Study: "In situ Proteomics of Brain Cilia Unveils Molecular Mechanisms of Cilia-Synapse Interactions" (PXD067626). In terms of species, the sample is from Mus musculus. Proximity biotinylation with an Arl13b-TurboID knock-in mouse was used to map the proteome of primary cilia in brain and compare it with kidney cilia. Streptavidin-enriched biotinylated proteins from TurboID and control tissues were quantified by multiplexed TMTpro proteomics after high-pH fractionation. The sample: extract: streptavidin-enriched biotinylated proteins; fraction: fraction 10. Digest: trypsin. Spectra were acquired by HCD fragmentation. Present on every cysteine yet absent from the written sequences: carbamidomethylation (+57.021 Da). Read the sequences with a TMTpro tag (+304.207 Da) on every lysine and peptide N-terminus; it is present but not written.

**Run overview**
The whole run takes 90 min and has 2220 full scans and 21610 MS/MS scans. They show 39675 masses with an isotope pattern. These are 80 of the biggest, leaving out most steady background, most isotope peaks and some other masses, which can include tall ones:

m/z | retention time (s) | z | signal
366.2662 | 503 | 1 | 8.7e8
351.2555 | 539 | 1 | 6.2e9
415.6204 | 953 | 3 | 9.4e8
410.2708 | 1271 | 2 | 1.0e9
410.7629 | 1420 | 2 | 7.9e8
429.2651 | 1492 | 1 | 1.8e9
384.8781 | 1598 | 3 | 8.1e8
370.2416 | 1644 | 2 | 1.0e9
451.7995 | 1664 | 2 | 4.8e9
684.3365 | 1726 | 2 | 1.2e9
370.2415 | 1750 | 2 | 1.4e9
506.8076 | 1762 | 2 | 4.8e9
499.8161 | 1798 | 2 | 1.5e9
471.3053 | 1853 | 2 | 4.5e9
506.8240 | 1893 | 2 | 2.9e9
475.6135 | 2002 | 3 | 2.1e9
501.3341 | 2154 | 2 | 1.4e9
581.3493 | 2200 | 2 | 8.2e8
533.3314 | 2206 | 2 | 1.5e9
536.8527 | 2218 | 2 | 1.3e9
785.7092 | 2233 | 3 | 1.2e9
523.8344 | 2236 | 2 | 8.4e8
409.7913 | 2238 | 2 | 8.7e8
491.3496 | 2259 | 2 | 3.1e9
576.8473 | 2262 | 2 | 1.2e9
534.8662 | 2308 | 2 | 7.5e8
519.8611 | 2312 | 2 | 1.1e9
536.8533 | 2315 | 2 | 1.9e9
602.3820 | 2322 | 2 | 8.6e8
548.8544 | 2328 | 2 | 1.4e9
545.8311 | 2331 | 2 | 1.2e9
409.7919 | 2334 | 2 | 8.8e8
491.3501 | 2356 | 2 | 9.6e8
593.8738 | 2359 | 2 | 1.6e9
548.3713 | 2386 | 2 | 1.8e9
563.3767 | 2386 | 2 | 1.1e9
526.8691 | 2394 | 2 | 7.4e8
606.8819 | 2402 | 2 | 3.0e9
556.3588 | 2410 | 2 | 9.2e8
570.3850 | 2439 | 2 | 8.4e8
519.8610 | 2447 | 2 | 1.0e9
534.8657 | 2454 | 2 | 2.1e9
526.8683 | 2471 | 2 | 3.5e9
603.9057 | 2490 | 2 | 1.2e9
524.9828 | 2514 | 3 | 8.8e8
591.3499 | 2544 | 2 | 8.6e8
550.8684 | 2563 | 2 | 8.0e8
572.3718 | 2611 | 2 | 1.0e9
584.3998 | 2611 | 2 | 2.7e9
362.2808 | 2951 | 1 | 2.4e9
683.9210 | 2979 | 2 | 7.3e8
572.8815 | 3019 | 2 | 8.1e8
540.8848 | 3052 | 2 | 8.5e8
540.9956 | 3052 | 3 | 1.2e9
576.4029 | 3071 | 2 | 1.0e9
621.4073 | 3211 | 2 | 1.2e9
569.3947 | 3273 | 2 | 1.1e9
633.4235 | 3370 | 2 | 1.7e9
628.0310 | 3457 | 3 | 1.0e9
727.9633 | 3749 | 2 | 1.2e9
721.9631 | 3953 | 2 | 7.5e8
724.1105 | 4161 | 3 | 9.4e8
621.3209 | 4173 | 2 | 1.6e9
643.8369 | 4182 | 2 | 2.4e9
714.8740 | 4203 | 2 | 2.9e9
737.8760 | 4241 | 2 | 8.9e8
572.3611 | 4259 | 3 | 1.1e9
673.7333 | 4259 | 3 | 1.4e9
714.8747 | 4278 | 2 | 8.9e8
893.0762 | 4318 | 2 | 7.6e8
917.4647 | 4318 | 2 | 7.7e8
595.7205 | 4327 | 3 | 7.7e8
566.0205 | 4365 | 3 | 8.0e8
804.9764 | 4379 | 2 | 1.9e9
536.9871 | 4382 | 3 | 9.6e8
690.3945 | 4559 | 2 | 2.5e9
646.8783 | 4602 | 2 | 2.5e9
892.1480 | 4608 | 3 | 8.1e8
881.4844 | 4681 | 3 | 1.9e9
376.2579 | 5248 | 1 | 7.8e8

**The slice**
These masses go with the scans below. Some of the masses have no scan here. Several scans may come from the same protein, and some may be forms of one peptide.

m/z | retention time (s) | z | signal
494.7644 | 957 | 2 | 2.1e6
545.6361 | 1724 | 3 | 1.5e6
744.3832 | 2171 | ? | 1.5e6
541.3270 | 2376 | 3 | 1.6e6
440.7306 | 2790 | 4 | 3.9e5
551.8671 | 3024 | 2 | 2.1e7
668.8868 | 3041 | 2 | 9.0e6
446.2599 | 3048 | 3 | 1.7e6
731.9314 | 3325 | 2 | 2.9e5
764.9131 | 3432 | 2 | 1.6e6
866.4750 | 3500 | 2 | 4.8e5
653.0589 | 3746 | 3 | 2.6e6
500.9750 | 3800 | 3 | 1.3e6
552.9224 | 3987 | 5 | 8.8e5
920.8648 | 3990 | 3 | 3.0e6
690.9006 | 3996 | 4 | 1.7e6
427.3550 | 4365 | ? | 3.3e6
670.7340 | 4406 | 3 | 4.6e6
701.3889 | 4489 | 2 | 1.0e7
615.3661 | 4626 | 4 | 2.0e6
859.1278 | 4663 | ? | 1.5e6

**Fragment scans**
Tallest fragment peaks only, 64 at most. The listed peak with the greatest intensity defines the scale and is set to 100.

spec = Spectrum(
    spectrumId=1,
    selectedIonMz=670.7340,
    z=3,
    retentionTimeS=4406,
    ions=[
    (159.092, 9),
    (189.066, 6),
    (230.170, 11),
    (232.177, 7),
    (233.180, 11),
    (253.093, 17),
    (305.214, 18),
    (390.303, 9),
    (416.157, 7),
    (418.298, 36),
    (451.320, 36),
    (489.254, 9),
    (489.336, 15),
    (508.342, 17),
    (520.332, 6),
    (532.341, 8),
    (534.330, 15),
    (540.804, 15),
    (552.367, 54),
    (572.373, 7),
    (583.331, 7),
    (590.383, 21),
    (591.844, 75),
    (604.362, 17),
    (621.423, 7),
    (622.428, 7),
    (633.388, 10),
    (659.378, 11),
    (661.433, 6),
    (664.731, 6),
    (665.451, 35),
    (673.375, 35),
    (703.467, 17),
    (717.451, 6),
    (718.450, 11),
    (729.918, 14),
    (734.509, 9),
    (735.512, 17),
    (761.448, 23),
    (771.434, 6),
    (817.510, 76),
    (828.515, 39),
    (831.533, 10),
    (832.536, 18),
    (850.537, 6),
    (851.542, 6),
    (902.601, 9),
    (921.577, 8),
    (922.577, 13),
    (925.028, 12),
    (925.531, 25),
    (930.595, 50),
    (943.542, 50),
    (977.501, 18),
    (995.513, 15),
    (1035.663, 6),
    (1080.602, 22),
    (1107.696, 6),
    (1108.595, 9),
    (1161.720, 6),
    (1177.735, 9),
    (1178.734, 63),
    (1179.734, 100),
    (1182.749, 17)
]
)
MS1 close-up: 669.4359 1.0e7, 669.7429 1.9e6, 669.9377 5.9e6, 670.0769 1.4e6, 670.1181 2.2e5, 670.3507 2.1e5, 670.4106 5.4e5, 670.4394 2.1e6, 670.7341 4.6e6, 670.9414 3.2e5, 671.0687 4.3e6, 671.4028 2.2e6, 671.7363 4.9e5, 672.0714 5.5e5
Possible peptides: {"LATLNIHDYLTK": 0.99}
Peak annotations:
m/z 253.09: int(HD)
m/z 305.21: whole tag
m/z 390.30: a1
m/z 416.16: int(HDY)
m/z 418.30: b1
m/z 451.32: y1
m/z 489.34: b2
m/z 534.33: b7++
m/z 540.80: y6++
m/z 552.37: y2
m/z 572.37: b3-H2O
m/z 583.33: b8-NH3++
m/z 590.38: b3
m/z 591.84: b8++
m/z 664.73: prec-H2O+++
m/z 665.45: y3
m/z 673.38: b9++
m/z 703.47: b4
m/z 729.92: b10++
m/z 771.43: b11-H2O++
m/z 817.51: b5
m/z 828.52: y4
m/z 902.60: a6
m/z 925.53: y5-H2O
m/z 930.60: b6
m/z 943.54: y5
m/z 1080.60: y6

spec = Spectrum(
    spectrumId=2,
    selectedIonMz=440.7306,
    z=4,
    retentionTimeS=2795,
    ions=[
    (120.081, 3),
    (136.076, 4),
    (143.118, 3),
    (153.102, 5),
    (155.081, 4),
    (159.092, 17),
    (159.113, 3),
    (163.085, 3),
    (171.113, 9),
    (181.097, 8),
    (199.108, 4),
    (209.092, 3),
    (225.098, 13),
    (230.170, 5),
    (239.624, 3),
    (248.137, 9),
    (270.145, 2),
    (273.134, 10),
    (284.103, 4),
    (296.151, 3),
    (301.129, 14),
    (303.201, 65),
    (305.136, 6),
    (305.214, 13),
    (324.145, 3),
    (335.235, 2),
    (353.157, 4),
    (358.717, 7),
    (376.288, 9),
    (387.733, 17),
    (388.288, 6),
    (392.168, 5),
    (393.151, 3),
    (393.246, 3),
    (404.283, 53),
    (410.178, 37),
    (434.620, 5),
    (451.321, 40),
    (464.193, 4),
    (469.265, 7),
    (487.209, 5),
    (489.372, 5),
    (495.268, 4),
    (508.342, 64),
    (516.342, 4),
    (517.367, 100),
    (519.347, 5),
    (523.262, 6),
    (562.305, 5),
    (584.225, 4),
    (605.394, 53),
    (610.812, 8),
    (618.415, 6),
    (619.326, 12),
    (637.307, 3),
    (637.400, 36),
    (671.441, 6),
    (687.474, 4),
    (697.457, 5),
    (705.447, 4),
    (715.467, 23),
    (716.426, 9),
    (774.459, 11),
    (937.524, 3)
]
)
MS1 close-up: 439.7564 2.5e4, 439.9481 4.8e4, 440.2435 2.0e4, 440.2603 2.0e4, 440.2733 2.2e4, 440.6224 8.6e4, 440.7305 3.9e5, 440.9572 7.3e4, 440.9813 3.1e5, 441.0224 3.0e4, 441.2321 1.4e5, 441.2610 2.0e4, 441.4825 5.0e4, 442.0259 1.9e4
Possible peptides: no reliable match

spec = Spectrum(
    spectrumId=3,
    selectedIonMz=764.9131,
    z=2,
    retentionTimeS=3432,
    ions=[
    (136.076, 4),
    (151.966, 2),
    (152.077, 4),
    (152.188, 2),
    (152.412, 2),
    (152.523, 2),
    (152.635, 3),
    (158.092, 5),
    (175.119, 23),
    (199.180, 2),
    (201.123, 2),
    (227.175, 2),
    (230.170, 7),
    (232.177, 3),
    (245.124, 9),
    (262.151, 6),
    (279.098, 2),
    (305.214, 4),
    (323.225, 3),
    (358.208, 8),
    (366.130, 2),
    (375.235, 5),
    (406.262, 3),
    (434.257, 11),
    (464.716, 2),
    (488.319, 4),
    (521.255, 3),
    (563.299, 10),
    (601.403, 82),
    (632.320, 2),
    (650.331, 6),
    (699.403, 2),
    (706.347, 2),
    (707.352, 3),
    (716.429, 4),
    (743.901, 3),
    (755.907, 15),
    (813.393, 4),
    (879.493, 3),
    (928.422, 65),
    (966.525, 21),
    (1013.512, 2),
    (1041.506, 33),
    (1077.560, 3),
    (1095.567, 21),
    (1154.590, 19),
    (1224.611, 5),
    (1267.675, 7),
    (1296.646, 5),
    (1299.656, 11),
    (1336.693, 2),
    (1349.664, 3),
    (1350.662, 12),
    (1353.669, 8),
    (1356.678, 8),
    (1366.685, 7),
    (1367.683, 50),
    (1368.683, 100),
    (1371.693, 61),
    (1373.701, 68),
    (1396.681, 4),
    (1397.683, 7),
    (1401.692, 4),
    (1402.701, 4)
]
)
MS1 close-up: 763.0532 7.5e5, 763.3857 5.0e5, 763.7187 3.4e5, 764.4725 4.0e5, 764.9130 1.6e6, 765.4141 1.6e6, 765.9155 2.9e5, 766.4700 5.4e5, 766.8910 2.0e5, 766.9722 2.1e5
Possible peptides: {"EESYDLILSR": 0.99}
Peak annotations:
m/z 136.08: imm Y
m/z 158.09: y1-NH3
m/z 175.12: y1
m/z 199.18: int(LI-CO)
m/z 201.12: int(LS)
m/z 227.18: int(LI)
m/z 245.12: y2-NH3
m/z 262.15: y2
m/z 279.10: int(YD)
m/z 305.21: whole tag
m/z 358.21: y3-NH3
m/z 366.13: int(SYD)
m/z 375.24: y3
m/z 406.26: a1
m/z 434.26: b1
m/z 488.32: y4
m/z 563.30: b2
m/z 601.40: y5
m/z 632.32: b3-H2O
m/z 650.33: b3
m/z 699.40: y6-NH3
m/z 716.43: y6
m/z 755.91: prec-H2O++
m/z 813.39: b4
m/z 879.49: y7
m/z 928.42: b5
m/z 966.53: y8
m/z 1013.51: a6
m/z 1041.51: b6
m/z 1077.56: y9-H2O
m/z 1095.57: y9
m/z 1154.59: b7
m/z 1267.68: b8
m/z 1336.69: b9-H2O

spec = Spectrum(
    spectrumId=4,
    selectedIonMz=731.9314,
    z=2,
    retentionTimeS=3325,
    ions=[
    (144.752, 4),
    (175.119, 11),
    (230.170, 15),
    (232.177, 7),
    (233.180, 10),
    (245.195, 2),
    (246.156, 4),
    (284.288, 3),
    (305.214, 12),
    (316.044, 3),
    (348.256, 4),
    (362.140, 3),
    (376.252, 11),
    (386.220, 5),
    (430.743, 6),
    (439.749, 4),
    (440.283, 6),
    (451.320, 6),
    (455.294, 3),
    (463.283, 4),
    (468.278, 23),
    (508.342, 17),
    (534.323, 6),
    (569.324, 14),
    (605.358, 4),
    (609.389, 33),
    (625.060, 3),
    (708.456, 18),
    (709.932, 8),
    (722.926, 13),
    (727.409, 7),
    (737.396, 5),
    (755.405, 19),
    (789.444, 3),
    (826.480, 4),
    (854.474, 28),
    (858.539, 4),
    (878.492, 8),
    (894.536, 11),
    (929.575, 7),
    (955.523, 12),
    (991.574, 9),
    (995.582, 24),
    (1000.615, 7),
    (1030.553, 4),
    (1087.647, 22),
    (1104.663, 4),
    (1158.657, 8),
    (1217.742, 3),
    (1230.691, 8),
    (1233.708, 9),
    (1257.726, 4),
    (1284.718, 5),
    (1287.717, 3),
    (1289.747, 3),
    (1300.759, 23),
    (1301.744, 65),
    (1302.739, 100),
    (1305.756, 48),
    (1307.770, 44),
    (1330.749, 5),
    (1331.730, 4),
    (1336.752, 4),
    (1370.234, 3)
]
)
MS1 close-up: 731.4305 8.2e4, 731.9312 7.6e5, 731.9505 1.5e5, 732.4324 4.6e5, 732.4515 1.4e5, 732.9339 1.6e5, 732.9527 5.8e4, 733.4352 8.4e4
Possible peptides: {"YTWVTGK": 0.99}
Peak annotations:
m/z 305.21: whole tag
m/z 440.28: a1
m/z 451.32: y1
m/z 468.28: b1
m/z 508.34: y2
m/z 569.32: b2
m/z 609.39: y3
m/z 708.46: y4
m/z 722.93: prec-H2O++
m/z 727.41: a3
m/z 737.40: b3-H2O
m/z 755.41: b3
m/z 826.48: a4
m/z 854.47: b4
m/z 894.54: y5
m/z 955.52: b5
m/z 995.58: y6

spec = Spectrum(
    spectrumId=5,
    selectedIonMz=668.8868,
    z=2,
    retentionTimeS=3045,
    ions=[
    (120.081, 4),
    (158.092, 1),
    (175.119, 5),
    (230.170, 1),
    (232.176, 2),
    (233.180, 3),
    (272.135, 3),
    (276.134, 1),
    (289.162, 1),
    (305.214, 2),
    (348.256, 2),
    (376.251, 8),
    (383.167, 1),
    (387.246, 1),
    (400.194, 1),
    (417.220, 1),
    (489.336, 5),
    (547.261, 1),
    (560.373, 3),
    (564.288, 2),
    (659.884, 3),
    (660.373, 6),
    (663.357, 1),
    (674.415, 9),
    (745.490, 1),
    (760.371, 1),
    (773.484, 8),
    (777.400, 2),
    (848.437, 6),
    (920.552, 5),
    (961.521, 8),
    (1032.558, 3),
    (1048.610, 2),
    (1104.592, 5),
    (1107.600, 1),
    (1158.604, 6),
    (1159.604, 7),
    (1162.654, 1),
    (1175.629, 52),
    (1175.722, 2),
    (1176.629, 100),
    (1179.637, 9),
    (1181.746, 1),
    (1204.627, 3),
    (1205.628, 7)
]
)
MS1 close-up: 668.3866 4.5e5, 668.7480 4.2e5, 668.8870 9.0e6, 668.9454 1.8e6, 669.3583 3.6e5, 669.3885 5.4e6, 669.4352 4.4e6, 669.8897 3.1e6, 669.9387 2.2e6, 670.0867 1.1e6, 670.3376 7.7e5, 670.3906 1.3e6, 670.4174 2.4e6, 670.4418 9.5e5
Possible peptides: {"AIANVFQNR": 0.99}
Peak annotations:
m/z 120.08: imm F
m/z 158.09: y1-NH3
m/z 175.12: y1
m/z 272.14: y2-NH3
m/z 289.16: y2
m/z 305.21: whole tag
m/z 348.26: a1
m/z 376.25: b1
m/z 400.19: y3-NH3
m/z 417.22: y3
m/z 489.34: b2
m/z 547.26: y4-NH3
m/z 560.37: b3
m/z 564.29: y4
m/z 659.88: prec-H2O++
m/z 660.37: prec-NH3++
m/z 663.36: y5
m/z 674.42: b4
m/z 745.49: a5
m/z 760.37: y6-NH3
m/z 773.48: b5
m/z 777.40: y6
m/z 848.44: y7
m/z 920.55: b6
m/z 961.52: y8
m/z 1048.61: b7
m/z 1162.65: b8

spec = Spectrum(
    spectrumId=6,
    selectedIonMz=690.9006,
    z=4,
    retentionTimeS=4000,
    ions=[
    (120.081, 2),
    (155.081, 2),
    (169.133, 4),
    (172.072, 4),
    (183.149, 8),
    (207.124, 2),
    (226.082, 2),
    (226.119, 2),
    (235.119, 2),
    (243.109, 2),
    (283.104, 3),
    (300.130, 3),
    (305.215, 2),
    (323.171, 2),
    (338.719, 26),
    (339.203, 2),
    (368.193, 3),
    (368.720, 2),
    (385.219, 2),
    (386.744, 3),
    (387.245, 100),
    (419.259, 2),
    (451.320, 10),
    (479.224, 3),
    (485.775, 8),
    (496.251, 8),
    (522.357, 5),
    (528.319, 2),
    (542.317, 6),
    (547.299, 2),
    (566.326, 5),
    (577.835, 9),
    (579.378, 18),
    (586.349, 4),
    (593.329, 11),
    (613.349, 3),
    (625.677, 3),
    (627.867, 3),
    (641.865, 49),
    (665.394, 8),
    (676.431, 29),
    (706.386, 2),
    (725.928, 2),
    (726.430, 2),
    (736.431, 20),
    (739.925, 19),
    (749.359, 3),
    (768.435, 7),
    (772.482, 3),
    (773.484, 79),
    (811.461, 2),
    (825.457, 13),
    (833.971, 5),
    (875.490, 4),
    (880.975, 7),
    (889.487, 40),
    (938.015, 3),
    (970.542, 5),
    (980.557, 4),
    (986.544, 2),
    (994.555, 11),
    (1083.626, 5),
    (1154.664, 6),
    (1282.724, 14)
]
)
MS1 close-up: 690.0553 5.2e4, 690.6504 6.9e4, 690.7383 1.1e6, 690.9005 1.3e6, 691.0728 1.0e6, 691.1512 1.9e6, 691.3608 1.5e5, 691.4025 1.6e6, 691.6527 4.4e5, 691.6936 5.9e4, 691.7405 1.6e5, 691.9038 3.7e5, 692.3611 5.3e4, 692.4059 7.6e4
Possible peptides: {"NFVAPHLAQPVGNQPLPPGAK": 0.99}
Peak annotations:
m/z 120.08: imm F
m/z 155.08: int(PG)
m/z 172.07: int(GN)
m/z 207.12: int(PH-CO)
m/z 226.12: int(QP)
m/z 235.12: int(PH)
m/z 243.11: int(NQ)
m/z 300.13: int(GNQ)
m/z 305.22: whole tag
m/z 323.17: int(PPGA)
m/z 338.72: y4++
m/z 339.20: int(QPL)
m/z 368.19: int(PVGN)
m/z 387.25: y5++
m/z 419.26: b1
m/z 451.32: y1
m/z 485.78: b6++
m/z 496.25: int(PVGNQ)
m/z 522.36: y2
m/z 542.32: b7++
m/z 547.30: int(PHLAQ)
m/z 566.33: b2
m/z 577.84: b8++
m/z 579.38: y3
m/z 641.87: b9++
m/z 665.39: b3
m/z 676.43: y4
m/z 736.43: b4
m/z 739.93: b11++
m/z 768.44: b12++
m/z 773.48: y5
m/z 825.46: b13++
m/z 880.98: b14-NH3++
m/z 889.49: b14++
m/z 938.02: b15++
m/z 970.54: b6
m/z 994.56: b16++
m/z 1083.63: b7
m/z 1154.66: b8
m/z 1282.72: b9

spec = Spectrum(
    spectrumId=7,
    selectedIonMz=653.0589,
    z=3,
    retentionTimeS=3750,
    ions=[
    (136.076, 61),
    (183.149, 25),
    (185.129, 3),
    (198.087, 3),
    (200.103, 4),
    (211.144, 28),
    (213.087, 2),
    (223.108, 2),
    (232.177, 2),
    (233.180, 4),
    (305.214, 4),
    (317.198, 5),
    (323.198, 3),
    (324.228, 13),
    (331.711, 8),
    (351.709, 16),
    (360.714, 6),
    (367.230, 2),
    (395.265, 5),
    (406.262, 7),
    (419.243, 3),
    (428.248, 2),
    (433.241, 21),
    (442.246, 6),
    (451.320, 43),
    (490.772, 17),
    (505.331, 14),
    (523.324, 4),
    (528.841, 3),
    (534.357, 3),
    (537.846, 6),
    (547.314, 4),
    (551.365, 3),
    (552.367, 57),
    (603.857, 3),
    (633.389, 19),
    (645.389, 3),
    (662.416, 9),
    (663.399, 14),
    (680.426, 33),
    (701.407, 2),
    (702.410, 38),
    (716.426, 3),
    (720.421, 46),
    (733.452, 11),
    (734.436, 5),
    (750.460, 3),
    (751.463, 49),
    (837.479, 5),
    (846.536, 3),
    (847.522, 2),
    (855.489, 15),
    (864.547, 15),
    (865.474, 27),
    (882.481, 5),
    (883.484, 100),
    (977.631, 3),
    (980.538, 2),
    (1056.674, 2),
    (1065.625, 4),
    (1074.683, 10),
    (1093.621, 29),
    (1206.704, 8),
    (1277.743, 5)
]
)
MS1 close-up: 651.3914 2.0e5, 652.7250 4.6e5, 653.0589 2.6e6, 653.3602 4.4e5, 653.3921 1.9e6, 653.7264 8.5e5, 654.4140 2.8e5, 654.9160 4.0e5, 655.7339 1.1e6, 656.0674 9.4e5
Possible peptides: {"TVQSYPLLAQTK": 0.99}
Peak annotations:
m/z 136.08: imm Y
m/z 183.15: int(PL-CO)
m/z 185.13: int(LA)
m/z 200.10: int(AQ)
m/z 211.14: int(PL)
m/z 305.21: whole tag
m/z 324.23: int(PLL)
m/z 331.71: y3-H2O++
m/z 367.23: y4-H2O++
m/z 395.27: int(PLLA)
m/z 406.26: b1
m/z 451.32: y1
m/z 505.33: b2
m/z 523.32: int(PLLAQ)
m/z 528.84: y7-H2O++
m/z 534.36: y2-H2O
m/z 537.85: y7++
m/z 552.37: y2
m/z 633.39: b3
m/z 662.42: y3-H2O
m/z 663.40: y3-NH3
m/z 680.43: y3
m/z 702.41: b4-H2O
m/z 720.42: b4
m/z 733.45: y4-H2O
m/z 734.44: y4-NH3
m/z 751.46: y4
m/z 846.54: y5-H2O
m/z 847.52: y5-NH3
m/z 855.49: a5
m/z 864.55: y5
m/z 865.47: b5-H2O
m/z 883.48: b5
m/z 977.63: y6
m/z 980.54: b6
m/z 1056.67: y7-H2O
m/z 1065.63: a7
m/z 1074.68: y7
m/z 1093.62: b7
m/z 1206.70: b8
m/z 1277.74: b9

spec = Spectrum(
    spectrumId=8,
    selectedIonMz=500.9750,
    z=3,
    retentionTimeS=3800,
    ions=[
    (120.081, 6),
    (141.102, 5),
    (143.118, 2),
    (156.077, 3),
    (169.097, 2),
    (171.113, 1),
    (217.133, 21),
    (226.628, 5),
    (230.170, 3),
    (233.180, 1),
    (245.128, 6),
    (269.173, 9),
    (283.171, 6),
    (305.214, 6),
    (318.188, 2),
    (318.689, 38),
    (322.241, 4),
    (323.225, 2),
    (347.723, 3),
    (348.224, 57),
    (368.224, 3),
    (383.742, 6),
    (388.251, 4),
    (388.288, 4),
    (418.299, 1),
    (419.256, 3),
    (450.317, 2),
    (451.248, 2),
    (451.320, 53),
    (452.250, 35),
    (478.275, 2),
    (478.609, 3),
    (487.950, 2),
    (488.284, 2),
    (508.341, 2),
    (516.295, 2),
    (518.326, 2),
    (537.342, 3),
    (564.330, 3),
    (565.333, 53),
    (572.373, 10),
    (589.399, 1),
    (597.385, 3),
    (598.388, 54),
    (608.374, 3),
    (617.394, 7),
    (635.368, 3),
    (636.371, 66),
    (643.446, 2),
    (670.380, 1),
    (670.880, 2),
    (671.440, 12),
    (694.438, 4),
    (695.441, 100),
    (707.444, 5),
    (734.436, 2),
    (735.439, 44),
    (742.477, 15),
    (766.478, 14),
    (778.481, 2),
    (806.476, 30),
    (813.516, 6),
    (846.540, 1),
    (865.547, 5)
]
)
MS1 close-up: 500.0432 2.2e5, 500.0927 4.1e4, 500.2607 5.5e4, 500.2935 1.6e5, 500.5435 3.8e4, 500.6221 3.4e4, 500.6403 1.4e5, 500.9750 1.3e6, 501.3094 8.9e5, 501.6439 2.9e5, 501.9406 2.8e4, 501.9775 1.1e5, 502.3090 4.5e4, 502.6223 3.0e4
Possible peptides: {"M(ox)IAVAPFK": 0.99}
Peak annotations:
m/z 120.08: imm F
m/z 141.10: int(AP-CO)
m/z 143.12: int(AV-CO)
m/z 169.10: int(AP)
m/z 171.11: int(AV)
m/z 217.13: int(PF-CO)
m/z 245.13: int(PF)
m/z 305.21: whole tag
m/z 348.22: y3++
m/z 383.74: y4++
m/z 451.32: y1
m/z 452.25: b1
m/z 537.34: a2
m/z 565.33: b2
m/z 572.37: b3-CH4SO
m/z 598.39: y2
m/z 608.37: a3
m/z 636.37: b3
m/z 671.44: b4-CH4SO
m/z 695.44: y3
m/z 707.44: a4
m/z 735.44: b4
m/z 742.48: b5-CH4SO
m/z 766.48: y4
m/z 778.48: a5
m/z 806.48: b5
m/z 865.55: y5

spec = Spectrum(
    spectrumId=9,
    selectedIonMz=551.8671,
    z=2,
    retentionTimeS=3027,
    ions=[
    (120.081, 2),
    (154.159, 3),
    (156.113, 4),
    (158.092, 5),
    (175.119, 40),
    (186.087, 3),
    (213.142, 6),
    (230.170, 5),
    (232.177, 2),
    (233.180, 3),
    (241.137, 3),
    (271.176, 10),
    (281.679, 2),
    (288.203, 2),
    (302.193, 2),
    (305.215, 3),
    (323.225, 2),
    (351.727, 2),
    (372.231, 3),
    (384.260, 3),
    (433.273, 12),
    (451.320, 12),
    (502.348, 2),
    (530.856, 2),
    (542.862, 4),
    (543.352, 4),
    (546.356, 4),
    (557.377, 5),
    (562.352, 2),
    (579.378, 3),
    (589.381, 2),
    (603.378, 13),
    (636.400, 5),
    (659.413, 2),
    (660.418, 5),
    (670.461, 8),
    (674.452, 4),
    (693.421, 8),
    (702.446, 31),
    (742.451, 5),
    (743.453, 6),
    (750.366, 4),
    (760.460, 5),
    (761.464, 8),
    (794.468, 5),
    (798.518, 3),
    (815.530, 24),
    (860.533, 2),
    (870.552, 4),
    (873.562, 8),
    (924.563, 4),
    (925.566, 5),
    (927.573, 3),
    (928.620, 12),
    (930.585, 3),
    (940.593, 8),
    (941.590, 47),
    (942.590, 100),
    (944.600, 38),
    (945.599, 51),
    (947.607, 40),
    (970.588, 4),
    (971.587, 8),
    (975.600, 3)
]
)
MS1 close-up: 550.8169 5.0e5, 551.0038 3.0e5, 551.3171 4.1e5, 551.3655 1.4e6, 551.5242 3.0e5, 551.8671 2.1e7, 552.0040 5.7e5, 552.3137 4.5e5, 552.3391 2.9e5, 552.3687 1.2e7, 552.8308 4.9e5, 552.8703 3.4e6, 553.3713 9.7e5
Possible peptides: {"QGLVLLR": 0.65, "QLGVLLR": 0.30}
These differ by one swap of neighbours.
Peak annotations, taking the likeliest candidate:
m/z 158.09: y1-NH3
m/z 175.12: y1
m/z 271.18: y2-NH3
m/z 288.20: y2
m/z 305.22: whole tag
m/z 384.26: y3-NH3
m/z 433.27: b1
m/z 542.86: prec-H2O++
m/z 543.35: prec-NH3++
m/z 603.38: b3
m/z 670.46: y6
m/z 674.45: a4
m/z 702.45: b4
m/z 815.53: b5
m/z 928.62: b6

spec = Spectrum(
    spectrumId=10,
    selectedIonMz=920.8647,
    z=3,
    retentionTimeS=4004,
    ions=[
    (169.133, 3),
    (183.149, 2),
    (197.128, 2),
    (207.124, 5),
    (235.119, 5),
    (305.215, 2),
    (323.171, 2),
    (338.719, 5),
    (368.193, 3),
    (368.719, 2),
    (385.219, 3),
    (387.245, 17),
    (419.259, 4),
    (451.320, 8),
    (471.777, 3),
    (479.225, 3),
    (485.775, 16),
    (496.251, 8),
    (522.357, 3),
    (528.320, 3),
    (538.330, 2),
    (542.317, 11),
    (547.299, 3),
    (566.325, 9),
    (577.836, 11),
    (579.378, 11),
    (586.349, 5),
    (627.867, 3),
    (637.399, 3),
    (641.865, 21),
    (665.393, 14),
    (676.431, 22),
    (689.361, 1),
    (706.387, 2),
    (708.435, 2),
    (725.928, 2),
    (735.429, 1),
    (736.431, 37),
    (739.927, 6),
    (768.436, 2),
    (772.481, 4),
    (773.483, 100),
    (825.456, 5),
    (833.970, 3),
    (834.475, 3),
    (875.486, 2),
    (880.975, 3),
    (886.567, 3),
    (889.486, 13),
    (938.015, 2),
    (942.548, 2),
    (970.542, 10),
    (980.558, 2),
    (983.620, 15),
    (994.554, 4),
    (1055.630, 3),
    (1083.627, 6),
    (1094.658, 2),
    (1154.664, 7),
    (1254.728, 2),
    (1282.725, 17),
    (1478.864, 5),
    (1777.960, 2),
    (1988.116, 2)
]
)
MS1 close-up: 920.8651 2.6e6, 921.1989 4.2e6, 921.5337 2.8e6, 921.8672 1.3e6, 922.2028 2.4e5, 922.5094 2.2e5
Same neutral mass as scan 6, in a different charge state and at about the same time. Recurring here: that scan's b16++, y1, y2, y3, y4, y4++, y5 and y5++.
Possible peptides: {"NFVAPHLAQPVGNQPLPPGAK": 0.99}
Peak annotations:
m/z 169.13: int(PV-CO)
m/z 197.13: int(PV)
m/z 207.12: int(PH-CO)
m/z 235.12: int(PH)
m/z 305.22: whole tag
m/z 323.17: int(PPGA)
m/z 338.72: y4++
m/z 368.19: int(PVGN)
m/z 387.25: y5++
m/z 419.26: b1
m/z 451.32: y1
m/z 485.78: b6++
m/z 496.25: int(PVGNQ)
m/z 522.36: y2
m/z 538.33: a2
m/z 542.32: b7++
m/z 547.30: int(PHLAQ)
m/z 566.33: b2
m/z 577.84: b8++
m/z 579.38: y3
m/z 637.40: a3
m/z 641.87: b9++
m/z 665.39: b3
m/z 676.43: y4
m/z 708.44: a4
m/z 736.43: b4
m/z 739.93: b11++
m/z 768.44: b12++
m/z 773.48: y5
m/z 825.46: b13++
m/z 880.98: b14-NH3++
m/z 886.57: y6
m/z 889.49: b14++
m/z 938.02: b15++
m/z 942.55: a6
m/z 970.54: b6
m/z 983.62: y7
m/z 994.55: b16++
m/z 1055.63: a7
m/z 1083.63: b7
m/z 1094.66: y8-NH3
m/z 1154.66: b8
m/z 1254.73: a9
m/z 1282.73: b9
m/z 1777.96: b14
m/z 1988.12: b16

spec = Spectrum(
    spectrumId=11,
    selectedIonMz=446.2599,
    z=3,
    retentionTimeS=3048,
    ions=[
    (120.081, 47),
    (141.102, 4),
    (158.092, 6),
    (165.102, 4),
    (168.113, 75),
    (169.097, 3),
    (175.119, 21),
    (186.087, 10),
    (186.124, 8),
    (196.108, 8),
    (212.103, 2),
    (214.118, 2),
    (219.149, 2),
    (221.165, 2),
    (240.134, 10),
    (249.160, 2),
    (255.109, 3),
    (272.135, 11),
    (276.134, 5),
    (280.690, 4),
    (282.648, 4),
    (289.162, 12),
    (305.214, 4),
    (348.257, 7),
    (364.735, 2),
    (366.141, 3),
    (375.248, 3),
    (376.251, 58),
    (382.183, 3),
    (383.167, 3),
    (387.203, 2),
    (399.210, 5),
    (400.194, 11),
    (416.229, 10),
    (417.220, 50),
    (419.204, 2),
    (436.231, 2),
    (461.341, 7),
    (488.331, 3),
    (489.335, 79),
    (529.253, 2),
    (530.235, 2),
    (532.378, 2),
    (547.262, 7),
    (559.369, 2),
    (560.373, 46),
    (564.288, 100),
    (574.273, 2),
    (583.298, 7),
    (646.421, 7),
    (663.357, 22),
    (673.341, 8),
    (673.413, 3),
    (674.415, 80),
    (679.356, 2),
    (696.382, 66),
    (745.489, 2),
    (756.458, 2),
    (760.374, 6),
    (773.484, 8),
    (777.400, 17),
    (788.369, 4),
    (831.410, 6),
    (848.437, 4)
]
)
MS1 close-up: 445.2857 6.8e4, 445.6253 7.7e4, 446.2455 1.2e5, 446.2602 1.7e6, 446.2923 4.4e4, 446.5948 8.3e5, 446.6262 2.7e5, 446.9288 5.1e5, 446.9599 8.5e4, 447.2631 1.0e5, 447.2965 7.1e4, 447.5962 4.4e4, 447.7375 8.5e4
The same neutral mass as scan 5, in a different charge state and at about the same time. Shared peaks include scan 5's b5, y1, y2, y3, y4, y5, y6 and y7.
Possible peptides: {"AIANVFQNR": 0.99}
Peak annotations:
m/z 120.08: imm F
m/z 158.09: y1-NH3
m/z 175.12: y1
m/z 186.09: int(AN)
m/z 186.12: int(NV-CO)
m/z 214.12: int(NV)
m/z 272.14: y2-NH3
m/z 276.13: int(FQ)
m/z 282.65: y4++
m/z 289.16: y2
m/z 305.21: whole tag
m/z 348.26: a1
m/z 376.25: b1
m/z 399.21: y3-H2O
m/z 400.19: y3-NH3
m/z 417.22: y3
m/z 461.34: a2
m/z 489.34: b2
m/z 532.38: a3
m/z 547.26: y4-NH3
m/z 560.37: b3
m/z 564.29: y4
m/z 646.42: a4
m/z 663.36: y5
m/z 674.42: b4
m/z 745.49: a5
m/z 756.46: b5-NH3
m/z 760.37: y6-NH3
m/z 773.48: b5
m/z 777.40: y6
m/z 831.41: y7-NH3
m/z 848.44: y7

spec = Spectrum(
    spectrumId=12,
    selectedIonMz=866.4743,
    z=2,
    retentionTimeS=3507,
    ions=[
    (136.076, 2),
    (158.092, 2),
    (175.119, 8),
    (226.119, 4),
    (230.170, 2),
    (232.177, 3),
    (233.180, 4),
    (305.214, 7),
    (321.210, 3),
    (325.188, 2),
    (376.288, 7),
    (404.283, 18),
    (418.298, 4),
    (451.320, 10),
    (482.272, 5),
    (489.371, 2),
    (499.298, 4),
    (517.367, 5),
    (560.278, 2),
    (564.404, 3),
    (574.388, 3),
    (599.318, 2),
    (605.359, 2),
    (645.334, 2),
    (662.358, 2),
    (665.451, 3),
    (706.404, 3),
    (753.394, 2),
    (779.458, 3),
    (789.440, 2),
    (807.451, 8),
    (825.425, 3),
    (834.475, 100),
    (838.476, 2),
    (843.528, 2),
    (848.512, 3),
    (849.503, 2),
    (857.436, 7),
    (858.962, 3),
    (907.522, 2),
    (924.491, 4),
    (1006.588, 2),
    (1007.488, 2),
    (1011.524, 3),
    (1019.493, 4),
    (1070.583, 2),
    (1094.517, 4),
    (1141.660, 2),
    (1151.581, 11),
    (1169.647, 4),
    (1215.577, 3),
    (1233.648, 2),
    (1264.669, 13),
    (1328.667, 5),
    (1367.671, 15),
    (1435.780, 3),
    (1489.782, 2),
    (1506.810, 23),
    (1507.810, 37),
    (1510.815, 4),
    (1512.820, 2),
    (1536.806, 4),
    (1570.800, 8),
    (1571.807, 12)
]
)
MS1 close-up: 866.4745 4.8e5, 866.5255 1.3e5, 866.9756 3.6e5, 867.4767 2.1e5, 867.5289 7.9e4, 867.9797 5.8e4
Possible peptides: {"VIGM(ox)SVYYPQVR": 0.99}
Peak annotations:
m/z 136.08: imm Y
m/z 158.09: y1-NH3
m/z 175.12: y1
m/z 305.21: whole tag
m/z 376.29: a1
m/z 404.28: b1
m/z 482.27: y4-NH3
m/z 489.37: a2
m/z 499.30: y4
m/z 517.37: b2
m/z 574.39: b3
m/z 645.33: y5-NH3
m/z 662.36: y5
m/z 825.43: y6
m/z 834.48: prec-CH4SO++
m/z 843.53: b6-CH4SO
m/z 907.52: b6
m/z 924.49: y7
m/z 1006.59: b7-CH4SO
m/z 1011.52: y8
m/z 1070.58: b7
m/z 1151.58: y10-CH4SO
m/z 1169.65: b8-CH4SO
m/z 1215.58: y10
m/z 1233.65: b8
m/z 1264.67: y11-CH4SO
m/z 1328.67: y11

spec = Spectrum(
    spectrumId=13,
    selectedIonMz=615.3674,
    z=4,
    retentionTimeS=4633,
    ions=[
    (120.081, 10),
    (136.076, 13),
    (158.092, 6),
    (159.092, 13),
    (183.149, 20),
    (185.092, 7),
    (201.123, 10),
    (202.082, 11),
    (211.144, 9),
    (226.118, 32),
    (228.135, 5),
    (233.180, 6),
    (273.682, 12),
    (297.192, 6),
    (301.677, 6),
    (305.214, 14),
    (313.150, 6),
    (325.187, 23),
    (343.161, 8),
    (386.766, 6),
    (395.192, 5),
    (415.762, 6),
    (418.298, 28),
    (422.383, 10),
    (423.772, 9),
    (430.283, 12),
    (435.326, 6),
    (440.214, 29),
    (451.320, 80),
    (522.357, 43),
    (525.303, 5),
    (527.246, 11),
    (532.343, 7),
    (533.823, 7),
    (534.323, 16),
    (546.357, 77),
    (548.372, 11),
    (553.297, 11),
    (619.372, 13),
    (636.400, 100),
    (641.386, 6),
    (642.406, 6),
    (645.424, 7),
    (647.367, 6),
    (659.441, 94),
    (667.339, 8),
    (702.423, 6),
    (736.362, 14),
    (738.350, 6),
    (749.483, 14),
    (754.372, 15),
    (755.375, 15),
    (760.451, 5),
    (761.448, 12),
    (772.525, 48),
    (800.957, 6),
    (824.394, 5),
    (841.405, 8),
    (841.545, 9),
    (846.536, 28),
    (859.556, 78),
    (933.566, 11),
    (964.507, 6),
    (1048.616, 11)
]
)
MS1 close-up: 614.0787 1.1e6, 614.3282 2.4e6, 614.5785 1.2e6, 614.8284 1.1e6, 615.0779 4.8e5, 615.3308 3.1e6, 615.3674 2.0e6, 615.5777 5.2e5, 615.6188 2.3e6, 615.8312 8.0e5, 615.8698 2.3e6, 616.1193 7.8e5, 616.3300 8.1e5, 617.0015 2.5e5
Possible peptides: {"LQLLSPQVDINSPINAK": 0.99}
Peak annotations:
m/z 183.15: int(PI-CO)
m/z 185.09: int(SP)
m/z 201.12: int(LS)
m/z 202.08: int(NS)
m/z 211.14: int(PI)
m/z 226.12: int(PQ)
m/z 228.14: int(QV)
m/z 305.21: whole tag
m/z 313.15: int(SPQ)
m/z 325.19: int(PQV)
m/z 343.16: int(QVD)
m/z 418.30: b1
m/z 423.77: y5++
m/z 440.21: int(PQVD)
m/z 451.32: y1
m/z 522.36: y2
m/z 546.36: b2
m/z 553.30: int(PQVDI)
m/z 619.37: y3-NH3
m/z 636.40: y3
m/z 659.44: b3
m/z 667.34: int(PQVDIN)
m/z 749.48: y4
m/z 772.53: b4
m/z 841.55: b5-H2O
m/z 846.54: y5
m/z 859.56: b5
m/z 933.57: y6

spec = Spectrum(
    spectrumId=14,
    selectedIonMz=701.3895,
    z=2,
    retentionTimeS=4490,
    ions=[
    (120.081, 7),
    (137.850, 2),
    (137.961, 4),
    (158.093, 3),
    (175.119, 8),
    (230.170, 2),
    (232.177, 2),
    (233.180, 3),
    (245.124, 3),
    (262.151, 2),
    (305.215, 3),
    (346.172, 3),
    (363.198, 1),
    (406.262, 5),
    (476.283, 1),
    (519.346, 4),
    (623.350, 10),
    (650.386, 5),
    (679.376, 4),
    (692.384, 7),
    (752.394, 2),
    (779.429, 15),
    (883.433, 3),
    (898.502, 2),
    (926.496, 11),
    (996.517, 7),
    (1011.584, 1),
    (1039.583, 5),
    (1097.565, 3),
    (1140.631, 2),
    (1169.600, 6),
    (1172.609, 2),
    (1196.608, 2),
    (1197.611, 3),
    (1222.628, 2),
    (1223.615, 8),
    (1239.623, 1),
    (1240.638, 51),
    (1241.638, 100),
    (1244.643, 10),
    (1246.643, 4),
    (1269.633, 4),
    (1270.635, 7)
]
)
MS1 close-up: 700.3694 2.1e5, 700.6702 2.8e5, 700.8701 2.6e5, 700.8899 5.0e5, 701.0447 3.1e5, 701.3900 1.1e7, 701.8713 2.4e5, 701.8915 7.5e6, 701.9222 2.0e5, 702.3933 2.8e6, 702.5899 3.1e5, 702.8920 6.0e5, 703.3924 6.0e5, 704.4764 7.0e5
Possible peptides: {"TLMEFITSR": 0.99}
Peak annotations:
m/z 120.08: imm F
m/z 158.09: y1-NH3
m/z 175.12: y1
m/z 245.12: y2-NH3
m/z 262.15: y2
m/z 305.22: whole tag
m/z 346.17: y3-NH3
m/z 363.20: y3
m/z 406.26: b1
m/z 476.28: y4
m/z 519.35: b2
m/z 623.35: y5
m/z 650.39: b3
m/z 692.38: prec-H2O++
m/z 752.39: y6
m/z 779.43: b4
m/z 883.43: y7
m/z 898.50: a5
m/z 926.50: b5
m/z 996.52: y8
m/z 1011.58: a6
m/z 1039.58: b6
m/z 1140.63: b7

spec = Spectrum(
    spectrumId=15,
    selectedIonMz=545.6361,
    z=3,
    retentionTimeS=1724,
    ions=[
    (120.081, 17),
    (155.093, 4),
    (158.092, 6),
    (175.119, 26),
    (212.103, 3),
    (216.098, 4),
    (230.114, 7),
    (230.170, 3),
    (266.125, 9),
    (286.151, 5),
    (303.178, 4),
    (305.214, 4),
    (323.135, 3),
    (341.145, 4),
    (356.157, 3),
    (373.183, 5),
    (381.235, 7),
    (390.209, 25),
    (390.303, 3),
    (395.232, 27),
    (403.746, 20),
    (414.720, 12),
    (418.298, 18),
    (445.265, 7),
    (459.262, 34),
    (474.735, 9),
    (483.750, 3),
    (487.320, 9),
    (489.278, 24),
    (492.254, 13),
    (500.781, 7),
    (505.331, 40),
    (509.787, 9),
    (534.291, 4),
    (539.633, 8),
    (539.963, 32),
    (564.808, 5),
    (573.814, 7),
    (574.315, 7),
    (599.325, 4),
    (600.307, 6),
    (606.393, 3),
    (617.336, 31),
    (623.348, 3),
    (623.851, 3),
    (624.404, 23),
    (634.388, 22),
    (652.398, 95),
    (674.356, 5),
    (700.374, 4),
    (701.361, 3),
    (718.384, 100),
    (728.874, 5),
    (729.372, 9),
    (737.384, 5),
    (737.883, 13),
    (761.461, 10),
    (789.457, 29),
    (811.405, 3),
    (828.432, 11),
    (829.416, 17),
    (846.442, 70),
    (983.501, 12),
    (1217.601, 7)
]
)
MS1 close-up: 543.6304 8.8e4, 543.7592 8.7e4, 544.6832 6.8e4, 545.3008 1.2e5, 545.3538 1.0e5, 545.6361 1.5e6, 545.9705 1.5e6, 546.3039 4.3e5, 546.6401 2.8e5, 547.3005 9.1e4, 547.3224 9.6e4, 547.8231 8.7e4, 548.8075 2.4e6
Possible peptides: {"LSFHQTQVSQR": 0.99}
Peak annotations:
m/z 120.08: imm F
m/z 158.09: y1-NH3
m/z 175.12: y1
m/z 212.10: int(QT-H2O)
m/z 216.10: int(SQ)
m/z 230.11: int(QT)
m/z 266.13: int(HQ)
m/z 286.15: y2-NH3
m/z 303.18: y2
m/z 305.21: whole tag
m/z 373.18: y3-NH3
m/z 390.21: y3
m/z 390.30: a1
m/z 395.23: b4++
m/z 414.72: y7-H2O++
m/z 418.30: b1
m/z 459.26: b5++
m/z 487.32: b2-H2O
m/z 489.28: y4
m/z 492.25: y8++
m/z 500.78: b6-H2O++
m/z 505.33: b2
m/z 509.79: b6++
m/z 539.63: prec-H2O+++
m/z 539.96: prec-NH3+++
m/z 564.81: b7-H2O++
m/z 573.81: b7++
m/z 574.32: b7++ isotope
m/z 599.33: y5-H2O
m/z 600.31: y5-NH3
m/z 617.34: y5
m/z 623.35: b8++
m/z 623.85: b8++ isotope
m/z 624.40: a3
m/z 634.39: b3-H2O
m/z 652.40: b3
m/z 700.37: y6-H2O
m/z 701.36: y6-NH3
m/z 718.38: y6
m/z 761.46: a4
m/z 789.46: b4
m/z 828.43: y7-H2O
m/z 829.42: y7-NH3
m/z 846.44: y7
m/z 983.50: y8
m/z 1217.60: y10

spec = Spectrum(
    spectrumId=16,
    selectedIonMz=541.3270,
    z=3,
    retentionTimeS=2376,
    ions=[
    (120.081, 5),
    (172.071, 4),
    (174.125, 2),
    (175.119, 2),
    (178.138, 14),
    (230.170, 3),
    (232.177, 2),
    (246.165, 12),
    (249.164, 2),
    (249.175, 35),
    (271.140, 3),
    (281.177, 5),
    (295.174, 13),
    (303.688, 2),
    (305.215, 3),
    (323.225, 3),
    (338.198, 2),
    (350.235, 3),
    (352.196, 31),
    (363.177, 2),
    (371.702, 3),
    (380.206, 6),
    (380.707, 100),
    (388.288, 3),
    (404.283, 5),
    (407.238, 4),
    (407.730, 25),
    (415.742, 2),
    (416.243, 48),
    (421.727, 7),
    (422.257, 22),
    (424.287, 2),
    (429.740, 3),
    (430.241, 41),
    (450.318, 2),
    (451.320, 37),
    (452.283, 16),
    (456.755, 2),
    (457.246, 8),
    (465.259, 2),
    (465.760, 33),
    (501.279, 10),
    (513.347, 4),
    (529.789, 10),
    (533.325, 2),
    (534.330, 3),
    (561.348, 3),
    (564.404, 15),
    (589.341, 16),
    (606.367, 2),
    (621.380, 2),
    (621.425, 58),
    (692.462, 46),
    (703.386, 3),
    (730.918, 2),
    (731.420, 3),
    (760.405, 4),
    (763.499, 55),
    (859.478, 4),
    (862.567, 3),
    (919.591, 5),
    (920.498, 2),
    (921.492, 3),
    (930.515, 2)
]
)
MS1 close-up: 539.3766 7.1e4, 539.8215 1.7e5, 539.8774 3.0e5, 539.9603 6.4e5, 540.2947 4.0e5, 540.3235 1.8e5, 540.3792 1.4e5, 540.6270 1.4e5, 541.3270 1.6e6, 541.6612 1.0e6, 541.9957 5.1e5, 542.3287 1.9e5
Possible peptides: {"FHNGVAAGLK": 0.99}
Peak annotations:
m/z 120.08: imm F
m/z 172.07: int(NG)
m/z 271.14: int(NGV)
m/z 295.17: b2++
m/z 305.22: whole tag
m/z 352.20: b3++
m/z 371.70: b4-H2O++
m/z 380.71: b4++
m/z 421.73: b5-NH3++
m/z 424.29: a1
m/z 430.24: b5++
m/z 451.32: y1
m/z 452.28: b1
m/z 456.76: b6-H2O++
m/z 457.25: b6-NH3++
m/z 465.76: b6++
m/z 501.28: b7++
m/z 529.79: b8++
m/z 561.35: a2
m/z 564.40: y2
m/z 589.34: b2
m/z 621.43: y3
m/z 692.46: y4
m/z 703.39: b3
m/z 760.41: b4
m/z 763.50: y5
m/z 859.48: b5
m/z 862.57: y6
m/z 919.59: y7
m/z 930.52: b6

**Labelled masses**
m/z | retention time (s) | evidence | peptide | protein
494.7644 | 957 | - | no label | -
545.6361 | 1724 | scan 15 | LSFHQTQVSQR | Tbrg4
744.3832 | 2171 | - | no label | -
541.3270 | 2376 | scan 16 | FHNGVAAGLK | Anapc1
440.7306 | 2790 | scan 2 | no label | -
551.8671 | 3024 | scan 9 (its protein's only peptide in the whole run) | QGLVLLR (uncertain) | Fam234b, if the peptide is right (rests on one peptide)
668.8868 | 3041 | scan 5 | AIANVFQNR | Fryl
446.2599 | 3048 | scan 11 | AIANVFQNR | Fryl
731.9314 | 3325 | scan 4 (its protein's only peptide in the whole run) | YTWVTGK | St7l (rests on one peptide)
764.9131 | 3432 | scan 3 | EESYDLILSR | Gsta4
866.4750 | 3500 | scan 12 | VIGM(ox)SVYYPQVR | Fryl
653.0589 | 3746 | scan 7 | TVQSYPLLAQTK | Fryl
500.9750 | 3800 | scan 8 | M(ox)IAVAPFK | Gsta4
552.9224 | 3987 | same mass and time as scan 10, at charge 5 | NFVAPHLAQPVGNQPLPPGAK | Tbrg4
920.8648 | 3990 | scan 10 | NFVAPHLAQPVGNQPLPPGAK | Tbrg4
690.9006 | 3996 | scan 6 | NFVAPHLAQPVGNQPLPPGAK | Tbrg4
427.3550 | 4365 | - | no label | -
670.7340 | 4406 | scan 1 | LATLNIHDYLTK | Anapc1
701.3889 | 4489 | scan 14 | TLMEFITSR | Fryl
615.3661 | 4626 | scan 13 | LQLLSPQVDINSPINAK | Fryl
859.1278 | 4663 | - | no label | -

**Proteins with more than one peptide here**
- Scans 1 and 16: 2 peptides of Anaphase-promoting complex subunit 1 (Anapc1, P53995). These scans cover residues 1137-1146 and 1188-1199 of its 1944 residues.
- Scans 3 and 8: 2 peptides of Glutathione S-transferase A4 (Gsta4, P24472). These scans cover residues 105-112 and 118-127 of its 222 residues.
- Scans 5, 7, 11, 12, 13 and 14: 5 peptides of FRY like transcription coactivator (Fryl, F8VQ05). These scans cover residues 501-512, 833-849, 1192-1200, 1753-1761 and 2986-2997 of its 3007 residues.
- Scans 6, 10 and 15: 2 peptides of FAST kinase domain-containing protein 4 (Tbrg4, Q91YM4). These scans cover residues 303-313 and 538-558 of its 630 residues.